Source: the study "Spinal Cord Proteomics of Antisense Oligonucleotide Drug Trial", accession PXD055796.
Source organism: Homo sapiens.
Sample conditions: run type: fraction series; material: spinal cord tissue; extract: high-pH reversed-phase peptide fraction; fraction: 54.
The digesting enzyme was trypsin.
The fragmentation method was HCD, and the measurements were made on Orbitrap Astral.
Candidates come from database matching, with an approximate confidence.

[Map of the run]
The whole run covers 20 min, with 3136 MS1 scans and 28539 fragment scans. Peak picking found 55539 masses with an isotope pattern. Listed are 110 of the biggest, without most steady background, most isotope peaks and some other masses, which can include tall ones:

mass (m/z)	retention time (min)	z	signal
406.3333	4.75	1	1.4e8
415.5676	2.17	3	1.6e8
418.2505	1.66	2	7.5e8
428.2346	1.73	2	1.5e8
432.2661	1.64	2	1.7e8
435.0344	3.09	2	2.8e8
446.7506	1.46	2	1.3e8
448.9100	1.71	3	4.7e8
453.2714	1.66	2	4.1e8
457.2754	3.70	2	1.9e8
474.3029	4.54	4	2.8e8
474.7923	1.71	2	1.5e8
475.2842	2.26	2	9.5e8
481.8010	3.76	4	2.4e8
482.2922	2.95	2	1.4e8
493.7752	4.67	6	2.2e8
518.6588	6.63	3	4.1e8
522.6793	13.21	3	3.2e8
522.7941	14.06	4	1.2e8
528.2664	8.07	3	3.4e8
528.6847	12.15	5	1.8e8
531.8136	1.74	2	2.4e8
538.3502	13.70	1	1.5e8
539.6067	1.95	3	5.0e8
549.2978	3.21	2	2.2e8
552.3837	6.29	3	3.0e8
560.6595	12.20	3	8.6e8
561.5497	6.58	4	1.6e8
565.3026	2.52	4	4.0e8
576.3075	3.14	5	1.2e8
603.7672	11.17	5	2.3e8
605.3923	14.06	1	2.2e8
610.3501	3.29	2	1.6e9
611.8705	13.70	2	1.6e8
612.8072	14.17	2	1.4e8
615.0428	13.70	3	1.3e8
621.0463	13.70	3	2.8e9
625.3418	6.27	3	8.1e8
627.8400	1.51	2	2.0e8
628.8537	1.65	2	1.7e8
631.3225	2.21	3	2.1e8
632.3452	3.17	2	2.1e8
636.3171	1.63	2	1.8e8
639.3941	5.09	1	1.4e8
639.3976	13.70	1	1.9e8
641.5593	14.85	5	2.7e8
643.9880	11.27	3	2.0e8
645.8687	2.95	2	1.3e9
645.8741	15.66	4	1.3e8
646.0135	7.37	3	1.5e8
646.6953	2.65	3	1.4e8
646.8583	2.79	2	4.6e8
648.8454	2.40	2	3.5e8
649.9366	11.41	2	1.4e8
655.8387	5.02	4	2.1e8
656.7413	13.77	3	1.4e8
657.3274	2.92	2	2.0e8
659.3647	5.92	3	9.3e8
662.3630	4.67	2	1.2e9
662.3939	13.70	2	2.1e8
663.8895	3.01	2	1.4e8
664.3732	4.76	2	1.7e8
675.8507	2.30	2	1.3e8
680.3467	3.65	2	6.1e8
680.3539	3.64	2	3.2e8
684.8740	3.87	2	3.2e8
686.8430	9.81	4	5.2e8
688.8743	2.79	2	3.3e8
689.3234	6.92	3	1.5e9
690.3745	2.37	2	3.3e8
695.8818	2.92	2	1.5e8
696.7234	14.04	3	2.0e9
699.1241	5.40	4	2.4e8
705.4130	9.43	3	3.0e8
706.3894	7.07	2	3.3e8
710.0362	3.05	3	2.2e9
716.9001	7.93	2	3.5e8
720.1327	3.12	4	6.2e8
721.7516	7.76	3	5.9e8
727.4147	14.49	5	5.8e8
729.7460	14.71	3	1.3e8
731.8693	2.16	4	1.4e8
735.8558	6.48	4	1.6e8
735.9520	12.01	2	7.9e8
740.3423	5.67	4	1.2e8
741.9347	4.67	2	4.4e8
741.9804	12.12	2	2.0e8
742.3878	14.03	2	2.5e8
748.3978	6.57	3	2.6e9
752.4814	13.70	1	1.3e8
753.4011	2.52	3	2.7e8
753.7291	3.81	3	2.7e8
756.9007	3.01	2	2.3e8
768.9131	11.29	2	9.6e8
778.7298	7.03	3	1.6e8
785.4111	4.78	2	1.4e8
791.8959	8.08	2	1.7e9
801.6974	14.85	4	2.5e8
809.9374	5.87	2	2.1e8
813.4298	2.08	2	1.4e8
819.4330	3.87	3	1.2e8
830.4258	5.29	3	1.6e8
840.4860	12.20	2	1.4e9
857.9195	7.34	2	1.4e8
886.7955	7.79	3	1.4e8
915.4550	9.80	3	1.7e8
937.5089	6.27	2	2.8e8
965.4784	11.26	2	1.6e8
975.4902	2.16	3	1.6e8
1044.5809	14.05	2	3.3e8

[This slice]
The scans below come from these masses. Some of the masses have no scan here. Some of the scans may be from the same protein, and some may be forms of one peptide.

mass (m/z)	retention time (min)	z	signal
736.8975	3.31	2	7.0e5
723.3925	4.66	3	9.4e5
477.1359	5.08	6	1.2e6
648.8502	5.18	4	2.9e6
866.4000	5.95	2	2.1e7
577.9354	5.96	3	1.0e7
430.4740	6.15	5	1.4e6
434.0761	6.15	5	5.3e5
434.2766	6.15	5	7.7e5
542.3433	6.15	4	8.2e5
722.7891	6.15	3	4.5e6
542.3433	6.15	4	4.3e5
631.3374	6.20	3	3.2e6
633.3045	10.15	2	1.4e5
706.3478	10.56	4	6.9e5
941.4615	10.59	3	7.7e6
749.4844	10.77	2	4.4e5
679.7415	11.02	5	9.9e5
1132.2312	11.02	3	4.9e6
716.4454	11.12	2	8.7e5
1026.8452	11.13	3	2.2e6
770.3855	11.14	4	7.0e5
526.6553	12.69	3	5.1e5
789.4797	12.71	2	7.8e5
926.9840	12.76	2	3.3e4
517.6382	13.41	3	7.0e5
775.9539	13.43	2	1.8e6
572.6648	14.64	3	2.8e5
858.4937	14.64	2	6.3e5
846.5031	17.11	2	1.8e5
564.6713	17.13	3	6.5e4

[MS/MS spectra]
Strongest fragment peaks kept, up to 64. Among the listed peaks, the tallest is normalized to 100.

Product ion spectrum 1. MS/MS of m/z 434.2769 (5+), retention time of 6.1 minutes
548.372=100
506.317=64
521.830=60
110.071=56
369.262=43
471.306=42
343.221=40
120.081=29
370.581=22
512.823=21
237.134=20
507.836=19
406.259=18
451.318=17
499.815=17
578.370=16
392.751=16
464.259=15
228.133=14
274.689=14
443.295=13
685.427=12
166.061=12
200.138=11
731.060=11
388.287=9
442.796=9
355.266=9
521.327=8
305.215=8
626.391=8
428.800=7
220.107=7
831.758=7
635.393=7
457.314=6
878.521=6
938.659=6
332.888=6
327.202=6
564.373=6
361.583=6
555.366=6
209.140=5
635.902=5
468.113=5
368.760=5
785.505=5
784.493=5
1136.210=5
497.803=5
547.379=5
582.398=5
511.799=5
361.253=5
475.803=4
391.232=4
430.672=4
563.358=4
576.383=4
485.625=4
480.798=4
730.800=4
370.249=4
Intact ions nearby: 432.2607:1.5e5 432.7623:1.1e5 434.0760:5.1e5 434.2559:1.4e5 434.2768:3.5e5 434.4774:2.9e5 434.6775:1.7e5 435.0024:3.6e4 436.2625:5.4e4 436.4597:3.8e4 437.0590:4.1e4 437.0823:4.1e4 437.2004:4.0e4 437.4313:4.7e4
Top candidate: [TMTpro]-K[TMTpro]FGTINIVHPK[TMTpro] selected as M+1
Conf.: 99%
From: Phosphoserine aminotransferase (PSAT1, Q9Y617)
Annotation:
y1	451.318
y2	548.372
y2++	274.689
y3	685.427
y3++	343.221
y4	784.493
y4++	392.751
y6++	506.317
b1++	369.262
b2++	442.796
b3++	471.306
b4++	521.830
b5++	578.370
b6++	635.393
y6-NH3++	497.803
b4-H2O++	512.823
b6-H2O++	626.391
prec-NH3^5	430.672
int IN-CO	200.138
int VH-CO	209.140
int IN	228.133
int VH	237.134
int NIV	327.202
int NIVH	464.259
imm(H)	110.071
imm(F)	120.081
intact tag	305.215
b2++ isotope	443.295

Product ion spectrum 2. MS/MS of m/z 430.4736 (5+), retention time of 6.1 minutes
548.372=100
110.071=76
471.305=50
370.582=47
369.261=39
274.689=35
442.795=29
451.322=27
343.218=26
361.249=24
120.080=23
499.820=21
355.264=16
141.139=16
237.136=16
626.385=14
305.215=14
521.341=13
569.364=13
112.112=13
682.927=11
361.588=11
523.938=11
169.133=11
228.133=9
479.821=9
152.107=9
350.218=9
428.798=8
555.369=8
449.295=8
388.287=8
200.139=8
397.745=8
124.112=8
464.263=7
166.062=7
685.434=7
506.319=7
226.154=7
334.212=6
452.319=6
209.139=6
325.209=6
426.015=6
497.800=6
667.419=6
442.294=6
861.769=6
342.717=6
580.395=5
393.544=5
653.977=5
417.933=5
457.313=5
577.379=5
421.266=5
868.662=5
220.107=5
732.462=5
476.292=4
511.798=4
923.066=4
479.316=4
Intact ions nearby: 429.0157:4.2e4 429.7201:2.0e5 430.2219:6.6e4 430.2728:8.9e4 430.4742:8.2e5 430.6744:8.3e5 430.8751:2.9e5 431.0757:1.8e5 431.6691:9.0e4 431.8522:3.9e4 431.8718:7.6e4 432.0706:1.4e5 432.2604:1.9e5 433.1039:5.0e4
Top candidate: [TMTpro]-K[TMTpro]FGT[Dehydrated]INIVHPK[TMTpro]
Conf.: 85%
From: Phosphoserine aminotransferase (PSAT1, Q9Y617)
Annotation:
y1	451.322
y2	548.372
y2++	274.689
y3	685.434
y3++	343.218
y5++	449.295
y6++	506.319
b1++	369.261
b2++	442.795
b3++	471.305
b5++	569.364
b6++	626.385
b7++	682.927
b8++	732.462
y3-H2O	667.419
y6-NH3++	497.800
int IN-CO	200.139
int VH-CO	209.139
int IN	228.133
int VH	237.136
int IVH	350.218
int NIVH	464.263
imm(H)	110.071
imm(F)	120.080
intact tag	305.215

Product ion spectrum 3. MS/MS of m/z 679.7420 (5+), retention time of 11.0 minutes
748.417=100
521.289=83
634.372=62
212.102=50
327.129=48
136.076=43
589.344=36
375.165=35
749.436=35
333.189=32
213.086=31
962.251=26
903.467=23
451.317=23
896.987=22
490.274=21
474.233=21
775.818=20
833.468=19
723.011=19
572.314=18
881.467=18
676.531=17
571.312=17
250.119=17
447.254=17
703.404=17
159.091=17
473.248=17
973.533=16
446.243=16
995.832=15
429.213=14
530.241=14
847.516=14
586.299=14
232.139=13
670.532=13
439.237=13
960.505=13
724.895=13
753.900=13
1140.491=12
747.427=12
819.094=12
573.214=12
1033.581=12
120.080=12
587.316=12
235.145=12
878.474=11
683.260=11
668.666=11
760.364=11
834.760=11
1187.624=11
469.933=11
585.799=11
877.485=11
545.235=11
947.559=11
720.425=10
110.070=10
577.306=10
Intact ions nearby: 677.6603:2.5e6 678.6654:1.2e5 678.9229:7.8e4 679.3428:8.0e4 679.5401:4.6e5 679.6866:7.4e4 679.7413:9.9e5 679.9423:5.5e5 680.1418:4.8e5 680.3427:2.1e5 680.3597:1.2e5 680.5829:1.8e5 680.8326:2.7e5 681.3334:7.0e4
Top candidate: [TMTpro]-TDLNPDNLQGGDDLDPN[Deamidated]YVLSSRVRTGR selected as M+2
Conf.: 45%
Next best: [TMTpro]-TDLNPDNLQ[Deamidated]GGDDLDPNYVLSSRVRTGR selected as M+2 [20%]; [TMTpro]-TDLNPDNLQGGDDLDPNYVLSSRVRTGR selected as M+3 [10%]
From: Creatine kinase B-type (CKB, P12277), if the peptide is right
Annotation for the first candidate:
y2	232.139
y3	333.189
b2	521.289
b3	634.372
b4	748.417
b6	960.505
b8	1187.624
a4	720.425
int NPD	327.129
imm(Y)	136.076

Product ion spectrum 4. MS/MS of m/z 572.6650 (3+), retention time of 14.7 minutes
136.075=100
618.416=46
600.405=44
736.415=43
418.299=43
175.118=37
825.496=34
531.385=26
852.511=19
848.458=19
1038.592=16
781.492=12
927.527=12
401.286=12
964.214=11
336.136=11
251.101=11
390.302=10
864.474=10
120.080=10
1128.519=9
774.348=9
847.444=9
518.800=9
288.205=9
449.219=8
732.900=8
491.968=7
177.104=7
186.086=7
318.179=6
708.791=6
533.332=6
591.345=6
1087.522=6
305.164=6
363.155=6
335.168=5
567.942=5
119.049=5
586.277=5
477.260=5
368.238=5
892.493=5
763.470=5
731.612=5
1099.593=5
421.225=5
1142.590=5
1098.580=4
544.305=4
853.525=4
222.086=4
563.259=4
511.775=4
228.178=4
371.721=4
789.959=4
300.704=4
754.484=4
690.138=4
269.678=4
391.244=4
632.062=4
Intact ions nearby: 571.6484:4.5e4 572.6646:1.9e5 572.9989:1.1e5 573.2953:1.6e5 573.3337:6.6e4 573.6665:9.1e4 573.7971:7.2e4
Top candidate: [TMTpro]-IISYAQGFMLLR
Conf.: 99%
From: 6-phosphogluconate dehydrogenase, decarboxylating (PGD, P52209)
Annotation:
y1	175.118
y2	288.205
y3	401.286
y6	736.415
y7	864.474
y9	1098.580
b1	418.299
b2	531.385
b3	618.416
b4	781.492
b5	852.511
y7-NH3	847.444
b3-H2O	600.405
b4-H2O	763.470
a1	390.302
int QG	186.086
int SY	251.101
int GFM	336.136
int GFML	449.219
imm(F)	120.080
imm(Y)	136.075

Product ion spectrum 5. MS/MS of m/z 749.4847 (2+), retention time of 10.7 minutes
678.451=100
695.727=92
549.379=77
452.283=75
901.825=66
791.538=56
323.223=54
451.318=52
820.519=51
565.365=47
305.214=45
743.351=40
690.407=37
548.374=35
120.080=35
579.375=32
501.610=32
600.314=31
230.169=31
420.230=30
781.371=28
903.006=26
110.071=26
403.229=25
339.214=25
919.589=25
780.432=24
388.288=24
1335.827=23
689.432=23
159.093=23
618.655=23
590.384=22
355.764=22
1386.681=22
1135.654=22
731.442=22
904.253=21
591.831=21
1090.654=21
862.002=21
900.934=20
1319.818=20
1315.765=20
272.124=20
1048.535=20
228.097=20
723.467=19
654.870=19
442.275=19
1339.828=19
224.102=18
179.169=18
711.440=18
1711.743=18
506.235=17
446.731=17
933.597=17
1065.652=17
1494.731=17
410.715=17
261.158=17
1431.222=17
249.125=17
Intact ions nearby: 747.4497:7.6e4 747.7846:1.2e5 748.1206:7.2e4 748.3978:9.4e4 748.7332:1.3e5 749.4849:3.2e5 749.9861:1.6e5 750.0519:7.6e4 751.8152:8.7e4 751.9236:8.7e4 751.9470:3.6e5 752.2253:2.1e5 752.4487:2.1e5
Top candidate: [TMTpro]-FLLLQQK[TMTpro]
Conf.: 99%
From: WD repeat-containing protein 26 (WDR26, Q9H7D7)
Annotation:
y1	451.318
y2	579.375
y4	820.519
y5	933.597
b1	452.283
b2	565.365
b3	678.451
b4	791.538
b5	919.589
y3-NH3	690.407
imm(F)	120.080
intact tag	305.214

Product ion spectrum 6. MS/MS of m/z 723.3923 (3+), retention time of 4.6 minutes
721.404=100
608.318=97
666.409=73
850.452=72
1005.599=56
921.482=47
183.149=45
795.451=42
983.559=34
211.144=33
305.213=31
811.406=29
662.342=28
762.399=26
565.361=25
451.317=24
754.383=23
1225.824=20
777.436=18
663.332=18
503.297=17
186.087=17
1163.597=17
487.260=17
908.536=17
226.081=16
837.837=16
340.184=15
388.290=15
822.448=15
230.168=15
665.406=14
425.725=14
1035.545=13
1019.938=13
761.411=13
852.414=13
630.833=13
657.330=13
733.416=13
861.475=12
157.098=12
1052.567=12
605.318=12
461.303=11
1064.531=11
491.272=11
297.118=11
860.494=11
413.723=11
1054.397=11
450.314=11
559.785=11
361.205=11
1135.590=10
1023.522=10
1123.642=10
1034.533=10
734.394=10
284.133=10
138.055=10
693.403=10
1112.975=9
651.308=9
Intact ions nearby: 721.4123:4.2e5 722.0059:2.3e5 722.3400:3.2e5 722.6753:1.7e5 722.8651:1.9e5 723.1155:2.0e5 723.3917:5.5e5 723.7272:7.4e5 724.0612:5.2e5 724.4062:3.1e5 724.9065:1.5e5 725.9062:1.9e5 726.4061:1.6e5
Top candidate: [TMTpro]-TSDIEANQPLETNK[TMTpro]
Conf.: 99%
From: UBAP1-MVB12-associated (UMA)-domain containing protein 1 (UMAD1, C9J7I0)
Annotation:
y1	451.317
y2	565.361
y3	666.409
y4	795.451
y5	908.536
y6	1005.599
y6++	503.297
b3	608.318
b4	721.404
b5	850.452
b6	921.482
b8	1163.597
y4-H2O	777.436
a5	822.448
a8	1135.590
int PL-CO	183.149
int AN	186.087
int PL	211.144
int PLE	340.184
intact tag	305.213

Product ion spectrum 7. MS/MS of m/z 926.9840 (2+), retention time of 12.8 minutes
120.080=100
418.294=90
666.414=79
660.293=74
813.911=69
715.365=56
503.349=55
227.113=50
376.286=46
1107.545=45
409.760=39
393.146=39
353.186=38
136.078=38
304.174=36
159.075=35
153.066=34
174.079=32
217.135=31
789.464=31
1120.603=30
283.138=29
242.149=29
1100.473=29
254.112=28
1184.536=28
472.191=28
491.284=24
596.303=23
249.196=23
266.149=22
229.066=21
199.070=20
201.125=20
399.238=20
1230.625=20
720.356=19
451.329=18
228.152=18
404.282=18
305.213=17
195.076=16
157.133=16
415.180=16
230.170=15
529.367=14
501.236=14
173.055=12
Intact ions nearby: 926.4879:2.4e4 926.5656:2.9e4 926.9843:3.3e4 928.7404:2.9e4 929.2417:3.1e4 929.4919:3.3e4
Top candidate: none found

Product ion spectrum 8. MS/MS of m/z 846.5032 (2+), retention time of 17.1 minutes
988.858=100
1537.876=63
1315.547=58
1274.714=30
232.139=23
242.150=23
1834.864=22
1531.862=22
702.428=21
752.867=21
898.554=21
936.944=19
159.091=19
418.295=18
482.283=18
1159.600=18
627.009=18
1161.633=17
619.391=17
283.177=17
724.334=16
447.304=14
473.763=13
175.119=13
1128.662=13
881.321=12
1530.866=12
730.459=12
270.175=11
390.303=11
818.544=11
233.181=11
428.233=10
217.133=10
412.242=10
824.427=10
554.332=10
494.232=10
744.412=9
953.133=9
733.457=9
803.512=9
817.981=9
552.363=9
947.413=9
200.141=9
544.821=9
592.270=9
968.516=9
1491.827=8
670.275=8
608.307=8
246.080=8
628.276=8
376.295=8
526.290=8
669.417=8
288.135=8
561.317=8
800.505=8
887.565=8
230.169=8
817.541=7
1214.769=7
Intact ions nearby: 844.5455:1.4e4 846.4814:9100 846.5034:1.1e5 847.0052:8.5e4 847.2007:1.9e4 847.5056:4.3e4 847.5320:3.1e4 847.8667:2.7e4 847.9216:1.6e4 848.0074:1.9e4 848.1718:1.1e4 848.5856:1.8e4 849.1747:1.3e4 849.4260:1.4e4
Top candidate: [TMTpro]-LLWTLESLVTGR
Conf.: 90%
From: Aldehyde dehydrogenase family 16 member A1 (ALDH16A1, Q8IZ83)
Annotation:
y1	175.119
y2	232.139
y10	1161.633
y11	1274.714
b1	418.295
b4-H2O	800.505
a1	390.303
imm(W)	159.091

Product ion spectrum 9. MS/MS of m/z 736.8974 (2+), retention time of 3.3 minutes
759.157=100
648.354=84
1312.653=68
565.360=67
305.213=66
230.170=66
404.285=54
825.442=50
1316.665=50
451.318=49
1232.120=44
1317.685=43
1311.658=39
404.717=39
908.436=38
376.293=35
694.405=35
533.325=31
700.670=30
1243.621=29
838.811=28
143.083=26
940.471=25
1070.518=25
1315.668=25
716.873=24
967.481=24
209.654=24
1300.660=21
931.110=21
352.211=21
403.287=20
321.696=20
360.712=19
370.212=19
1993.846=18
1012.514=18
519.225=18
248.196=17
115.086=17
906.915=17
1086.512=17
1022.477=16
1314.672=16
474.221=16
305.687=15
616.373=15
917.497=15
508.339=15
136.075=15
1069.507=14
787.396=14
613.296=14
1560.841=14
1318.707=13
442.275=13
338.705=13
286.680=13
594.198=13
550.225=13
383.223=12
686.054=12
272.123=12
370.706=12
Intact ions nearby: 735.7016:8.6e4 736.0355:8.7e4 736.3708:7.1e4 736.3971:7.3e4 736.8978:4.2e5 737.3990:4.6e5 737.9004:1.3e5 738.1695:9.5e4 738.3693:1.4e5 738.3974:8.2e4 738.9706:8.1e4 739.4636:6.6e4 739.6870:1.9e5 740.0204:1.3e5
Top candidate: [TMTpro]-VEDMENK[TMTpro]
Conf.: 99%
From: F-actin-capping protein subunit beta (CAPZB, P47756)
Annotation:
y1	451.318
y2	565.360
y3	694.405
y4	825.442
y5	940.471
y6	1069.507
b1	404.285
b2	533.325
b3	648.354
b5	908.436
b6	1022.477
y4-NH3++	404.717
a1	376.293
intact tag	305.213

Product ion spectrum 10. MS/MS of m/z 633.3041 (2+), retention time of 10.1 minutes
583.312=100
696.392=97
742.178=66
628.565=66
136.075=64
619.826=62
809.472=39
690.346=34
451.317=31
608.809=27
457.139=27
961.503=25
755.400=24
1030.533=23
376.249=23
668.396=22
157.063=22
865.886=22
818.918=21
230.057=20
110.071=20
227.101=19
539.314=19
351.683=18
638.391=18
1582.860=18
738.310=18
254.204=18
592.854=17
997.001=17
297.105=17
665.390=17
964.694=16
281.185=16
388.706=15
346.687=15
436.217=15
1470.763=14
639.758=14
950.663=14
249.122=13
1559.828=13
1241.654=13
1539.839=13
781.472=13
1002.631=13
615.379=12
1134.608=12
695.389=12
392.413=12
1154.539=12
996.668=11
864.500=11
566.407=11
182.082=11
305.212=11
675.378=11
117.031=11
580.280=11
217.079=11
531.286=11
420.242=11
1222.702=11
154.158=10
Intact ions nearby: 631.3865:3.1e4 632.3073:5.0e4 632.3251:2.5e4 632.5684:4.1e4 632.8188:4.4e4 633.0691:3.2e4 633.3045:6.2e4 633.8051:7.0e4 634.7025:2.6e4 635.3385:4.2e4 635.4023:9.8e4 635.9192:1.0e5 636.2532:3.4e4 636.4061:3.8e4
Top candidate: [TMTpro]-DYLLC[Carbamidomethyl]DY
Conf.: 95%
From: F-actin-capping protein subunit beta (CAPZB, P47756)
Annotation:
y1	182.082
y2	297.105
y3	457.139
b1	420.242
b2	583.312
b3	696.392
b4	809.472
a3	668.396
imm(Y)	136.075

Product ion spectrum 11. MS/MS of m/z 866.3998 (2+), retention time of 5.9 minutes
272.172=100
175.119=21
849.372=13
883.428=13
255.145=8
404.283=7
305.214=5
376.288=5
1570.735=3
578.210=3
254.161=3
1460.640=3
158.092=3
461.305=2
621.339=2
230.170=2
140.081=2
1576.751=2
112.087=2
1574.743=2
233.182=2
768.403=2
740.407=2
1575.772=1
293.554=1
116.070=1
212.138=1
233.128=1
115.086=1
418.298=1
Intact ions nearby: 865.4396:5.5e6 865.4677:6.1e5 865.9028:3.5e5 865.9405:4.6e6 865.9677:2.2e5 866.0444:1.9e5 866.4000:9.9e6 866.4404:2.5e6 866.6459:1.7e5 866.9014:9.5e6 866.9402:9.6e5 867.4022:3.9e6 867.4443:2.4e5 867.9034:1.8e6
Top candidate: [TMTpro]-VGC[Carbamidomethyl]FDPYSDDPR
Conf.: 99%
From: Lethal(2) giant larvae protein homolog 1 (LLGL1, Q15334)
Annotation:
y1	175.119
y2	272.172
y7	849.372
b1	404.283
b2	461.305
b3	621.339
b4	768.403
b5	883.428
b10	1460.640
y1-NH3	158.092
y2-H2O	254.161
y2-NH3	255.145
a1	376.288
a4	740.407
int PYSDD	578.210
imm(R-NH3)	112.087
intact tag	305.214

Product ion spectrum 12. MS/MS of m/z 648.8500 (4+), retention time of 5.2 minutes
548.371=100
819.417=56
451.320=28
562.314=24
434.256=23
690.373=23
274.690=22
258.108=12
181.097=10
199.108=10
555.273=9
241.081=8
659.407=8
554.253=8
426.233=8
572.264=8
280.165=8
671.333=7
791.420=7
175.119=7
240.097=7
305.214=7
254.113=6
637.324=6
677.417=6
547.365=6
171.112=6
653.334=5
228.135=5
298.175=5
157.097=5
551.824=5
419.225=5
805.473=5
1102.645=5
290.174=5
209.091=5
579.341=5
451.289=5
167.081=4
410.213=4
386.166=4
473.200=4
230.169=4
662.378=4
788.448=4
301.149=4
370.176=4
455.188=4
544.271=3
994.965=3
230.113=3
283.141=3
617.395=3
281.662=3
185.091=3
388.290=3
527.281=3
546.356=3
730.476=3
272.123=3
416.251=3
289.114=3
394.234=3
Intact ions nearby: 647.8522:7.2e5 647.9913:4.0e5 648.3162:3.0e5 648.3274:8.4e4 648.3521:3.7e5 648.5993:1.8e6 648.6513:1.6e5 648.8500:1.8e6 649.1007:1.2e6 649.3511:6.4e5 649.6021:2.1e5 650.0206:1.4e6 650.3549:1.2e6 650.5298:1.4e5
Top candidate: [TMTpro]-EQQEPSSGGSVVPTVQEPK[TMTpro] selected as M+1
Conf.: 99%
From: Protein disulfide-isomerase TMX3 (TMX3, Q96JJ7)
Annotation:
y1	451.320
y2	548.371
y2++	274.690
y3	677.417
y4	805.473
y7	1102.645
y7++	551.824
b1	434.256
b2	562.314
b3	690.373
b4	819.417
y3-H2O	659.407
y4-NH3	788.448
y4-H2O++	394.234
a3	662.378
a4	791.420
int PS-CO	157.097
int PS-H2O	167.081
int PT-CO	171.112
int PT-H2O	181.097
int PS	185.091
int PT	199.108
int VQ	228.135
int QE-CO	230.113
int QE-H2O	240.097
int PSS-H2O	254.113
int QE	258.108
int PSS	272.123
int VPT-H2O	280.165
int SSGG	289.114
int VPT	298.175
int GGSV	301.149
int QQE	386.166
int PTVQ	426.233
int PSSGGS	473.200
int PTVQE	555.273
intact tag	305.214

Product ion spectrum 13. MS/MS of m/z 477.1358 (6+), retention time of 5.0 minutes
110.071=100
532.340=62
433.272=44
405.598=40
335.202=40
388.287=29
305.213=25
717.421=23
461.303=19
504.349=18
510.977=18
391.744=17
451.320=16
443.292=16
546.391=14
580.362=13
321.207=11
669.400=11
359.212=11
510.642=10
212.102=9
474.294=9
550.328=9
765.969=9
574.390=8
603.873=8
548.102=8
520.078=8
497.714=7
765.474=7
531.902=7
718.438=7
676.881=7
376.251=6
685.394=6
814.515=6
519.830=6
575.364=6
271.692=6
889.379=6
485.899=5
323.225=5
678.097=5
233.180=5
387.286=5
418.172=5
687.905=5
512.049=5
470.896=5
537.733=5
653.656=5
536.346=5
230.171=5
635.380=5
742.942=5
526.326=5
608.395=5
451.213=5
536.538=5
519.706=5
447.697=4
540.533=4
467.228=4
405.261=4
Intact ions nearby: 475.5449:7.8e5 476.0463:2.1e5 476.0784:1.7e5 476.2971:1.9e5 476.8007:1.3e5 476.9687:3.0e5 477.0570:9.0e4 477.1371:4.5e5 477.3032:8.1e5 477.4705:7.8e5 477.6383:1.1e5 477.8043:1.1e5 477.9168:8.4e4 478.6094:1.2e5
Top candidate: [TMTpro]-AGVHIK[TMTpro]LPNLGK[TMTpro]HEK[TMTpro]
Conf.: 99%
From: Creatine kinase B-type (CKB, P12277)
Annotation:
y1	451.320
y2	580.362
y3	717.421
y3++	359.212
y4++	575.364
y5++	603.873
y8++	765.969
y8+++	510.977
b1	376.251
b2	433.272
b3	532.340
b4	669.400
b4++	335.202
b5++	391.744
b6+++	405.598
b7+++	443.292
a3	504.349
prec-NH3^6	474.294
int PN	212.102
int IK[TMTpro]	546.391
imm(H)	110.071
intact tag	305.213

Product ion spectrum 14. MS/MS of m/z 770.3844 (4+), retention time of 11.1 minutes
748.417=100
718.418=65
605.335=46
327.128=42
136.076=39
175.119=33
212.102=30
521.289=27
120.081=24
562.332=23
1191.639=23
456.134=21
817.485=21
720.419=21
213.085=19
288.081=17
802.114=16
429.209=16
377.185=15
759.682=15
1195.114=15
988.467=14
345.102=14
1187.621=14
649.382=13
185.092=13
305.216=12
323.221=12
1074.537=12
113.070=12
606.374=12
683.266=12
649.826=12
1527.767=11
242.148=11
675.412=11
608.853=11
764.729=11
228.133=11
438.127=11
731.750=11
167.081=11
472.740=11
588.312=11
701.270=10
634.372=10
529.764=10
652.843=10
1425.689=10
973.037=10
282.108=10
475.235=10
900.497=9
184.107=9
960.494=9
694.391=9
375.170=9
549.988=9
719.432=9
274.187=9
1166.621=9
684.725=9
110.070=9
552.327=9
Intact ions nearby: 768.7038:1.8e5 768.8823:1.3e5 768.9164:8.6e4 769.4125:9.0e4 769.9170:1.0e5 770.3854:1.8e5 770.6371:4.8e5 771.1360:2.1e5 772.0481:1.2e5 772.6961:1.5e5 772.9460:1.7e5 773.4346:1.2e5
Top candidate: [TMTpro]-TDLNPDNLQGGDDLDPNYVLSSR[Deamidated]VR
Conf.: 90%
From: Creatine kinase B-type (CKB, P12277)
Annotation:
y1	175.119
y2	274.187
y5	605.335
y6	718.418
y7	817.485
y10	1191.639
b2	521.289
b3	634.372
b4	748.417
b6	960.494
b7	1074.537
b8	1187.621
y5-NH3	588.312
a3	606.374
a4	720.419
int GDD	288.081
int NPD	327.128
int GGDD	345.102
imm(Y)	136.076
intact tag	305.216

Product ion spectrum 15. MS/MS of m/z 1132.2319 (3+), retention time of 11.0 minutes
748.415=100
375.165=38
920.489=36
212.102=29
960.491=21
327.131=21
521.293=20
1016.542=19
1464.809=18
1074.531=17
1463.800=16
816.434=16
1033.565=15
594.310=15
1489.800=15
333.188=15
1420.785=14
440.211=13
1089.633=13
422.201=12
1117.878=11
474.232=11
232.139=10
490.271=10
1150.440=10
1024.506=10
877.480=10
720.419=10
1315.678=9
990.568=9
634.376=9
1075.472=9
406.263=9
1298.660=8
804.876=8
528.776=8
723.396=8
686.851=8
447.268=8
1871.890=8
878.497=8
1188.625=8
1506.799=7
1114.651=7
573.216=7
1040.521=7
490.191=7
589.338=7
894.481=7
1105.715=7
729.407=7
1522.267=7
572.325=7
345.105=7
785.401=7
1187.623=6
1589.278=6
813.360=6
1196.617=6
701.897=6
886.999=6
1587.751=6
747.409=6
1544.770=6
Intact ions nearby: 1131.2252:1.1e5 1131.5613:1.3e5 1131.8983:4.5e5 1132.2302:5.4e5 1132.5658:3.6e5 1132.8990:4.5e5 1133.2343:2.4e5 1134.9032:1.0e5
Top candidate: [TMTpro]-TDLNPDNLQGGDDLDPN[Deamidated]YVLSSRVRTGR selected as M+2
Conf.: 70%
Next best: [TMTpro]-TDLNPDNLQGGDDLDPNYVLSSRVRTGR selected as M+3 [15%]
From: Creatine kinase B-type (CKB, P12277)
Annotation for the first candidate:
y2	232.139
y3	333.188
b1	406.263
b2	521.293
b3	634.376
b4	748.415
b6	960.491
b7	1074.531
b8	1187.623
b9	1315.678
b12	1544.770
b9-NH3	1298.660
b25-NH3++	1522.267
a4	720.419
int NPD	327.131
int GGDD	345.105
int DLNP	440.211
b8 isotope	1188.625

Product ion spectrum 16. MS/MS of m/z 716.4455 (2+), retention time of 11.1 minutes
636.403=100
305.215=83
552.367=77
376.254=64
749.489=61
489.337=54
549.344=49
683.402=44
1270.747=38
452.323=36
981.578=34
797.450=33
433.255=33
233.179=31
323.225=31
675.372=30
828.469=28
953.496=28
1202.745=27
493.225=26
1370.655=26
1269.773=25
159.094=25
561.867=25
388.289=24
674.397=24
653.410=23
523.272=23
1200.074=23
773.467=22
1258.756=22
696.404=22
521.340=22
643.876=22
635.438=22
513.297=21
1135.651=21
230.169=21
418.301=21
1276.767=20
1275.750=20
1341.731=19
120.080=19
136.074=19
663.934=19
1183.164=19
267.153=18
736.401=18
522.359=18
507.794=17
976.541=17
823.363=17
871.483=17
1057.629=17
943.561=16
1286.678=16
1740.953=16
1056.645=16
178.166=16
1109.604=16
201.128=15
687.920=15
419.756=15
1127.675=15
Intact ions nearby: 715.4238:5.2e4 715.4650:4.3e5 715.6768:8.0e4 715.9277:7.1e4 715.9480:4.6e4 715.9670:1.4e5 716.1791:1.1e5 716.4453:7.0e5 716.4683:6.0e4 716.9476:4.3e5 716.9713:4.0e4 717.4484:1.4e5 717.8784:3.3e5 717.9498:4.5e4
Top candidate: [TMTpro]-ALFLMTK[TMTpro]
Conf.: 99%
From: Mitogen-activated protein kinase kinase kinase kinase 3 (MAP4K3, Q8IVH8)
Annotation:
y2	552.367
y3	683.402
y5	943.561
y6	1056.645
b1	376.254
b2	489.337
b3	636.403
b4	749.489
b6	981.578
imm(F)	120.080
intact tag	305.215

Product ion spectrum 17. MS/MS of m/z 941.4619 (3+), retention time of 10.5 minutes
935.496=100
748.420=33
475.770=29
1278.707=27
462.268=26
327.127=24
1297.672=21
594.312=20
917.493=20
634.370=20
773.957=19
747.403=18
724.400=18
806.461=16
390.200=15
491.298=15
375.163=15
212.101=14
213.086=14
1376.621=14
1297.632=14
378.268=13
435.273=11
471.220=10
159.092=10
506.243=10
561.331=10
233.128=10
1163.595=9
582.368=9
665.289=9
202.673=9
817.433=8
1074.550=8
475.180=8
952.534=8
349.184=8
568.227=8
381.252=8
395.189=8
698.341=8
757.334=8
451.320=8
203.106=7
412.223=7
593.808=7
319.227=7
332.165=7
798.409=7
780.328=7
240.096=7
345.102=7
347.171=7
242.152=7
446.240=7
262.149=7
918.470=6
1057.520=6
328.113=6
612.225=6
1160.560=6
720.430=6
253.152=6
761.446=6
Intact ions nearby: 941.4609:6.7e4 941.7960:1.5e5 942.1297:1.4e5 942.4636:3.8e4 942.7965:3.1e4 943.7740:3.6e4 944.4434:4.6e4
Against scan 14, the neutral mass is about 256.14 Da lighter. Shared peaks include that scan's b3, b4 and b7. Moved by the same mass: that scan's y5 to 349.184 (y3 here), y6 to 462.268 (y4 here), y7 to 561.331 (y5 here), y10 to 935.496 (y8 here).
Top candidate: [TMTpro]-TDLNPDNLQGGDDLDPNYVLSSR
Conf.: 90%
From: Creatine kinase B-type (CKB, P12277)
Annotation:
y2	262.149
y3	349.184
y4	462.268
y5	561.331
y6	724.400
y8	935.496
y10	1163.595
b3	634.370
b4	748.420
b7	1074.550
y8-H2O	917.493
y8-NH3	918.470
y12-NH3	1376.621
b7-NH3	1057.520
b9-H2O	1297.672
a1	378.268
int GGDD	345.102
int DNLQ	471.220

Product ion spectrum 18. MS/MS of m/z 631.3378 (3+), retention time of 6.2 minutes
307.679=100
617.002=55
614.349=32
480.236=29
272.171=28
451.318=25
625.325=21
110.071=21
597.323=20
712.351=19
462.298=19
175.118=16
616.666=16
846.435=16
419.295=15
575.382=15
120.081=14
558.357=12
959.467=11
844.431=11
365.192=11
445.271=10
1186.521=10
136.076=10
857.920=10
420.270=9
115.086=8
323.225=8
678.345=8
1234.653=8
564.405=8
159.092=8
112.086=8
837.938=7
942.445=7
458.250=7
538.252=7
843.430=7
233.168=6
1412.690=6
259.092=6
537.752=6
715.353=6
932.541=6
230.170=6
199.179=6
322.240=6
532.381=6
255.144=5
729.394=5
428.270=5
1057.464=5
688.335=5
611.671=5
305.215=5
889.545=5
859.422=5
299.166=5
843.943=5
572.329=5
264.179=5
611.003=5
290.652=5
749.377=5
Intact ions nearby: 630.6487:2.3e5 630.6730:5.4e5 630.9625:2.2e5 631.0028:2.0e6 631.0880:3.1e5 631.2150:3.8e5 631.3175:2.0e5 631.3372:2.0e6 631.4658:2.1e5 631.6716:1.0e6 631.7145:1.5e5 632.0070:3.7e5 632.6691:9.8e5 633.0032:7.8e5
Top candidate: [TMTpro]-RLIEDTEDWRPR selected as M+2
Conf.: 90%
From: PDZ and LIM domain protein 5 (PDLIM5, Q96HC4)
Annotation:
y1	175.118
y2	272.171
y3	428.270
y4	614.349
y4++	307.679
y5++	365.192
y7	959.467
y7++	480.236
y8++	537.752
y11++	715.353
y2-NH3	255.144
y4-NH3	597.323
y4-NH3++	299.166
y5-NH3	712.351
y7-NH3	942.445
y8-NH3	1057.464
imm(R-NH3)	112.086
imm(W)	159.092
intact tag	305.215
y8++ isotope	538.252

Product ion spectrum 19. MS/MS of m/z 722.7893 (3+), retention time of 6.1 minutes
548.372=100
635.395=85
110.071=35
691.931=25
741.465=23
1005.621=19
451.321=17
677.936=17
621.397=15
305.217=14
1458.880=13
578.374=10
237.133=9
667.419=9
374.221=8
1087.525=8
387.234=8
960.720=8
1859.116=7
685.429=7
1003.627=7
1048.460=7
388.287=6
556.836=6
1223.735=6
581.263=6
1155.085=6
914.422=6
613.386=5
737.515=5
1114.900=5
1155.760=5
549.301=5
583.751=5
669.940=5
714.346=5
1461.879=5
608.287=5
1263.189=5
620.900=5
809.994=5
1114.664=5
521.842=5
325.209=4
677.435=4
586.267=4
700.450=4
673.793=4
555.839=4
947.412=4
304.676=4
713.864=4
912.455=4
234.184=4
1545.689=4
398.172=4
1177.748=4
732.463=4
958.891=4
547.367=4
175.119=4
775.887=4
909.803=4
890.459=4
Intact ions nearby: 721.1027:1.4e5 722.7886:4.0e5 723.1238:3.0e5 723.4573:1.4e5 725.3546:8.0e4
Compared with scan 2, the neutral mass is about 18.01 Da heavier. The peaks in common include scan 2's y1, y2 and y3. Moved by the same mass, divided by the ion's charge: that scan's b5++ to 578.374, b6++ to 635.395, b7++ to 691.931, b8++ to 741.465.
Top candidate: [TMTpro]-K[TMTpro]FGTINIVHPK[TMTpro]
Conf.: 99%
From: Phosphoserine aminotransferase (PSAT1, Q9Y617)
Annotation:
y1	451.321
y2	548.372
y3	685.429
y8++	613.386
b1	737.515
b5	1155.760
b5++	578.374
b6++	635.395
b7++	691.931
b8++	741.465
b9++	809.994
y3-H2O	667.419
b8-H2O++	732.463
int VH	237.133
imm(H)	110.071
intact tag	305.217

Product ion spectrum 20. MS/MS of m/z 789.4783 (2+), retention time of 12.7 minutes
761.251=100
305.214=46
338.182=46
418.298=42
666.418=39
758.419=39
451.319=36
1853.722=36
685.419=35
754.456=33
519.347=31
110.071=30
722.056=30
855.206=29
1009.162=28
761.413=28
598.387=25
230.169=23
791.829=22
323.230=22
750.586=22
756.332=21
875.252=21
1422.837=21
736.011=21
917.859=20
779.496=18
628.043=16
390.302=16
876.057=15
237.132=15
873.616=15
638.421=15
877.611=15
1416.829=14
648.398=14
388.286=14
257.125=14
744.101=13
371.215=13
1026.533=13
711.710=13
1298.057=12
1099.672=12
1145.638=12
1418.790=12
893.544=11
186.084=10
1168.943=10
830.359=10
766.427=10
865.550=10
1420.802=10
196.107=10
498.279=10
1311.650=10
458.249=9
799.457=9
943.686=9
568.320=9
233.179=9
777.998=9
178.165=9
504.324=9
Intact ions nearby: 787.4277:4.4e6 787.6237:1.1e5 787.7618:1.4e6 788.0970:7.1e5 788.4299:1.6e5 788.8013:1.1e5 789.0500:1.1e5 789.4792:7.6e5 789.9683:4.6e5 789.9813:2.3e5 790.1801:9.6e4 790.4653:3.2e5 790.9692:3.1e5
Top candidate: [TMTpro]-LTFLNSFK[TMTpro]
Conf.: 99%
From: V-type proton ATPase 116 kDa subunit a 1 (ATP6V0A1, Q93050) (or a close relative)
Annotation:
y1	451.319
y2	598.387
y3	685.419
y4	799.457
b1	418.298
b2	519.347
b3	666.418
b4	779.496
b5	893.544
b3-H2O	648.398
a1	390.302
a3	638.421
a5	865.550
intact tag	305.214

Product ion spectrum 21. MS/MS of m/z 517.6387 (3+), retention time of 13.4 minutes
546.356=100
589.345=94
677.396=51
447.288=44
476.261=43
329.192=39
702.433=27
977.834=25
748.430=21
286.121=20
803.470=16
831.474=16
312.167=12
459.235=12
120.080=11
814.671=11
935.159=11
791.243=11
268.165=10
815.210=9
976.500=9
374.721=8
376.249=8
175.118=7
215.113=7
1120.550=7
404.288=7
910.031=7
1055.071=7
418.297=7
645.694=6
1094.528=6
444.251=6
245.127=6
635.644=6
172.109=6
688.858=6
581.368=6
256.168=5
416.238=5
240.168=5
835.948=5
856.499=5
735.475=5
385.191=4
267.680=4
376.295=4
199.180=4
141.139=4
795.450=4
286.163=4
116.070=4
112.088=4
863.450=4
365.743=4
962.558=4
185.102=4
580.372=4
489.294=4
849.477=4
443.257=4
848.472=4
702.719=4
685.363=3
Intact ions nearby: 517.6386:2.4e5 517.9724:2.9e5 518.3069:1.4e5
Top candidate: [TMTpro]-AAVMATLLFPGR
Conf.: 99%
From: Methylthioribulose-1-phosphate dehydratase (APIP, Q96GX9)
Annotation:
y1	175.118
y3	329.192
y4	476.261
y5	589.345
y6	702.433
y7	803.470
b1	376.249
b2	447.288
b3	546.356
b4	677.396
b5	748.430
b6	849.477
b7	962.558
y2-NH3	215.113
y3-NH3	312.167
y4-NH3	459.235
y8-H2O	856.499
b6-H2O	831.474
int FP	245.127
imm(R-NH3)	112.088
imm(F)	120.080

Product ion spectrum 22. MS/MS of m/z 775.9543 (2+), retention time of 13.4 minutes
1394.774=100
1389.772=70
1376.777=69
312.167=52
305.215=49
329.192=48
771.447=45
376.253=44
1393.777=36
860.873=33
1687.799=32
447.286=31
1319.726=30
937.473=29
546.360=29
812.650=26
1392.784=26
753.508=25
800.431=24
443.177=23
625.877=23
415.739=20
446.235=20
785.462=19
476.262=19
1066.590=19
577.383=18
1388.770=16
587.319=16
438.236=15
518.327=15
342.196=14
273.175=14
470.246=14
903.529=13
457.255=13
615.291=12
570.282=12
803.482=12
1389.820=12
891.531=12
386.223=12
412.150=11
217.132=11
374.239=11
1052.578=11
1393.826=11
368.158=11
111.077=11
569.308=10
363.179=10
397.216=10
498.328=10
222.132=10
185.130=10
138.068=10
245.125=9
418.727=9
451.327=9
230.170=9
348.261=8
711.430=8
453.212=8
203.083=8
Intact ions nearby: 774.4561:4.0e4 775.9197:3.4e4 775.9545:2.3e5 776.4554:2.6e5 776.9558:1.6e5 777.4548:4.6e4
The same neutral mass as scan 21, in a different charge state and at about the same time. The peaks in common include scan 21's b1, b2, b3, y3, y4 and y7.
Top candidate: [TMTpro]-AAVMATLLFPGR
Conf.: 99%
From: Methylthioribulose-1-phosphate dehydratase (APIP, Q96GX9)
Annotation:
y3	329.192
y4	476.262
y7	803.482
b1	376.253
b2	447.286
b3	546.360
b11	1376.777
y3-NH3	312.167
y7-H2O	785.462
a1	348.261
intact tag	305.215

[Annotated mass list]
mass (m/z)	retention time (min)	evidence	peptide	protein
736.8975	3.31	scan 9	[TMTpro]-VEDMENK[TMTpro]	CAPZB
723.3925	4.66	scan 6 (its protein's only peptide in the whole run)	[TMTpro]-TSDIEANQPLETNK[TMTpro]	UMAD1 (rests on one peptide)
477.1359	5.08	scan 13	[TMTpro]-AGVHIK[TMTpro]LPNLGK[TMTpro]HEK[TMTpro]	CKB
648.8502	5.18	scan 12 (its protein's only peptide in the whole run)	[TMTpro]-EQQEPSSGGSVVPTVQEPK[TMTpro] selected as M+1	TMX3 (rests on one peptide)
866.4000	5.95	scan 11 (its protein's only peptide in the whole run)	[TMTpro]-VGC[Carbamidomethyl]FDPYSDDPR	LLGL1 (rests on one peptide)
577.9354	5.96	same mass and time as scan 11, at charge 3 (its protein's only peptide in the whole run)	[TMTpro]-VGC[Carbamidomethyl]FDPYSDDPR	LLGL1 (rests on one peptide)
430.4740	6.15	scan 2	[TMTpro]-K[TMTpro]FGT[Dehydrated]INIVHPK[TMTpro]	PSAT1
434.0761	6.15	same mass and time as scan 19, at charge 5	[TMTpro]-K[TMTpro]FGTINIVHPK[TMTpro]	PSAT1
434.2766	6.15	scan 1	[TMTpro]-K[TMTpro]FGTINIVHPK[TMTpro] selected as M+1	PSAT1
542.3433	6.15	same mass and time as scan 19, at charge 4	[TMTpro]-K[TMTpro]FGTINIVHPK[TMTpro]	PSAT1
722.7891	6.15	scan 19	[TMTpro]-K[TMTpro]FGTINIVHPK[TMTpro]	PSAT1
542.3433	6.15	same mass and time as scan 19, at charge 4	[TMTpro]-K[TMTpro]FGTINIVHPK[TMTpro]	PSAT1
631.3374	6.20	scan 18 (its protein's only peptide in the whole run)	[TMTpro]-RLIEDTEDWRPR selected as M+2	PDLIM5 (rests on one peptide)
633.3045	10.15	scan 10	[TMTpro]-DYLLC[Carbamidomethyl]DY	CAPZB
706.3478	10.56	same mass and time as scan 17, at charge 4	[TMTpro]-TDLNPDNLQGGDDLDPNYVLSSR	CKB
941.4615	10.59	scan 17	[TMTpro]-TDLNPDNLQGGDDLDPNYVLSSR	CKB
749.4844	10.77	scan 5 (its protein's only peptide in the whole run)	[TMTpro]-FLLLQQK[TMTpro]	WDR26 (rests on one peptide)
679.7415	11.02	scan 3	[TMTpro]-TDLNPDNLQGGDDLDPN[Deamidated]YVLSSRVRTGR selected as M+2 (only a guess)	CKB, if the peptide is right
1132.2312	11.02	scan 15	[TMTpro]-TDLNPDNLQGGDDLDPN[Deamidated]YVLSSRVRTGR selected as M+2 (uncertain)	CKB
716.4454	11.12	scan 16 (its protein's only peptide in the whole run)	[TMTpro]-ALFLMTK[TMTpro]	MAP4K3 (rests on one peptide)
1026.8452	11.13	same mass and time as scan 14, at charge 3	[TMTpro]-TDLNPDNLQGGDDLDPNYVLSSR[Deamidated]VR	CKB
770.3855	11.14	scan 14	[TMTpro]-TDLNPDNLQGGDDLDPNYVLSSR[Deamidated]VR	CKB
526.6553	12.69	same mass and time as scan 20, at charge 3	[TMTpro]-LTFLNSFK[TMTpro]	ATP6V0A1 (or a close relative)
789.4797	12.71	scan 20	[TMTpro]-LTFLNSFK[TMTpro]	ATP6V0A1 (or a close relative)
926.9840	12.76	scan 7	unknown	-
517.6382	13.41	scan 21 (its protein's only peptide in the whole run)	[TMTpro]-AAVMATLLFPGR	APIP (rests on one peptide)
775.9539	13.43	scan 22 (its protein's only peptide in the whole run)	[TMTpro]-AAVMATLLFPGR	APIP (rests on one peptide)
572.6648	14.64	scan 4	[TMTpro]-IISYAQGFMLLR	PGD
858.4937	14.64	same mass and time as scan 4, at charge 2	[TMTpro]-IISYAQGFMLLR	PGD
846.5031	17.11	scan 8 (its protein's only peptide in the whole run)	[TMTpro]-LLWTLESLVTGR	ALDH16A1 (rests on one peptide)
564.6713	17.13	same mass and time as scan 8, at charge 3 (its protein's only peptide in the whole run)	[TMTpro]-LLWTLESLVTGR	ALDH16A1 (rests on one peptide)

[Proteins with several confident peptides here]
- Scans 9 and 10: 2 peptides of F-actin-capping protein subunit beta (CAPZB, P47756). These scans cover residues 58-64 and 217-223 of its 272 residues.
- Scans 13, 14, 15 and 17: 4 peptides of Creatine kinase B-type (CKB, P12277). These scans cover residues 108-135 and 293-307 of its 381 residues. Scan 3 may belong here too.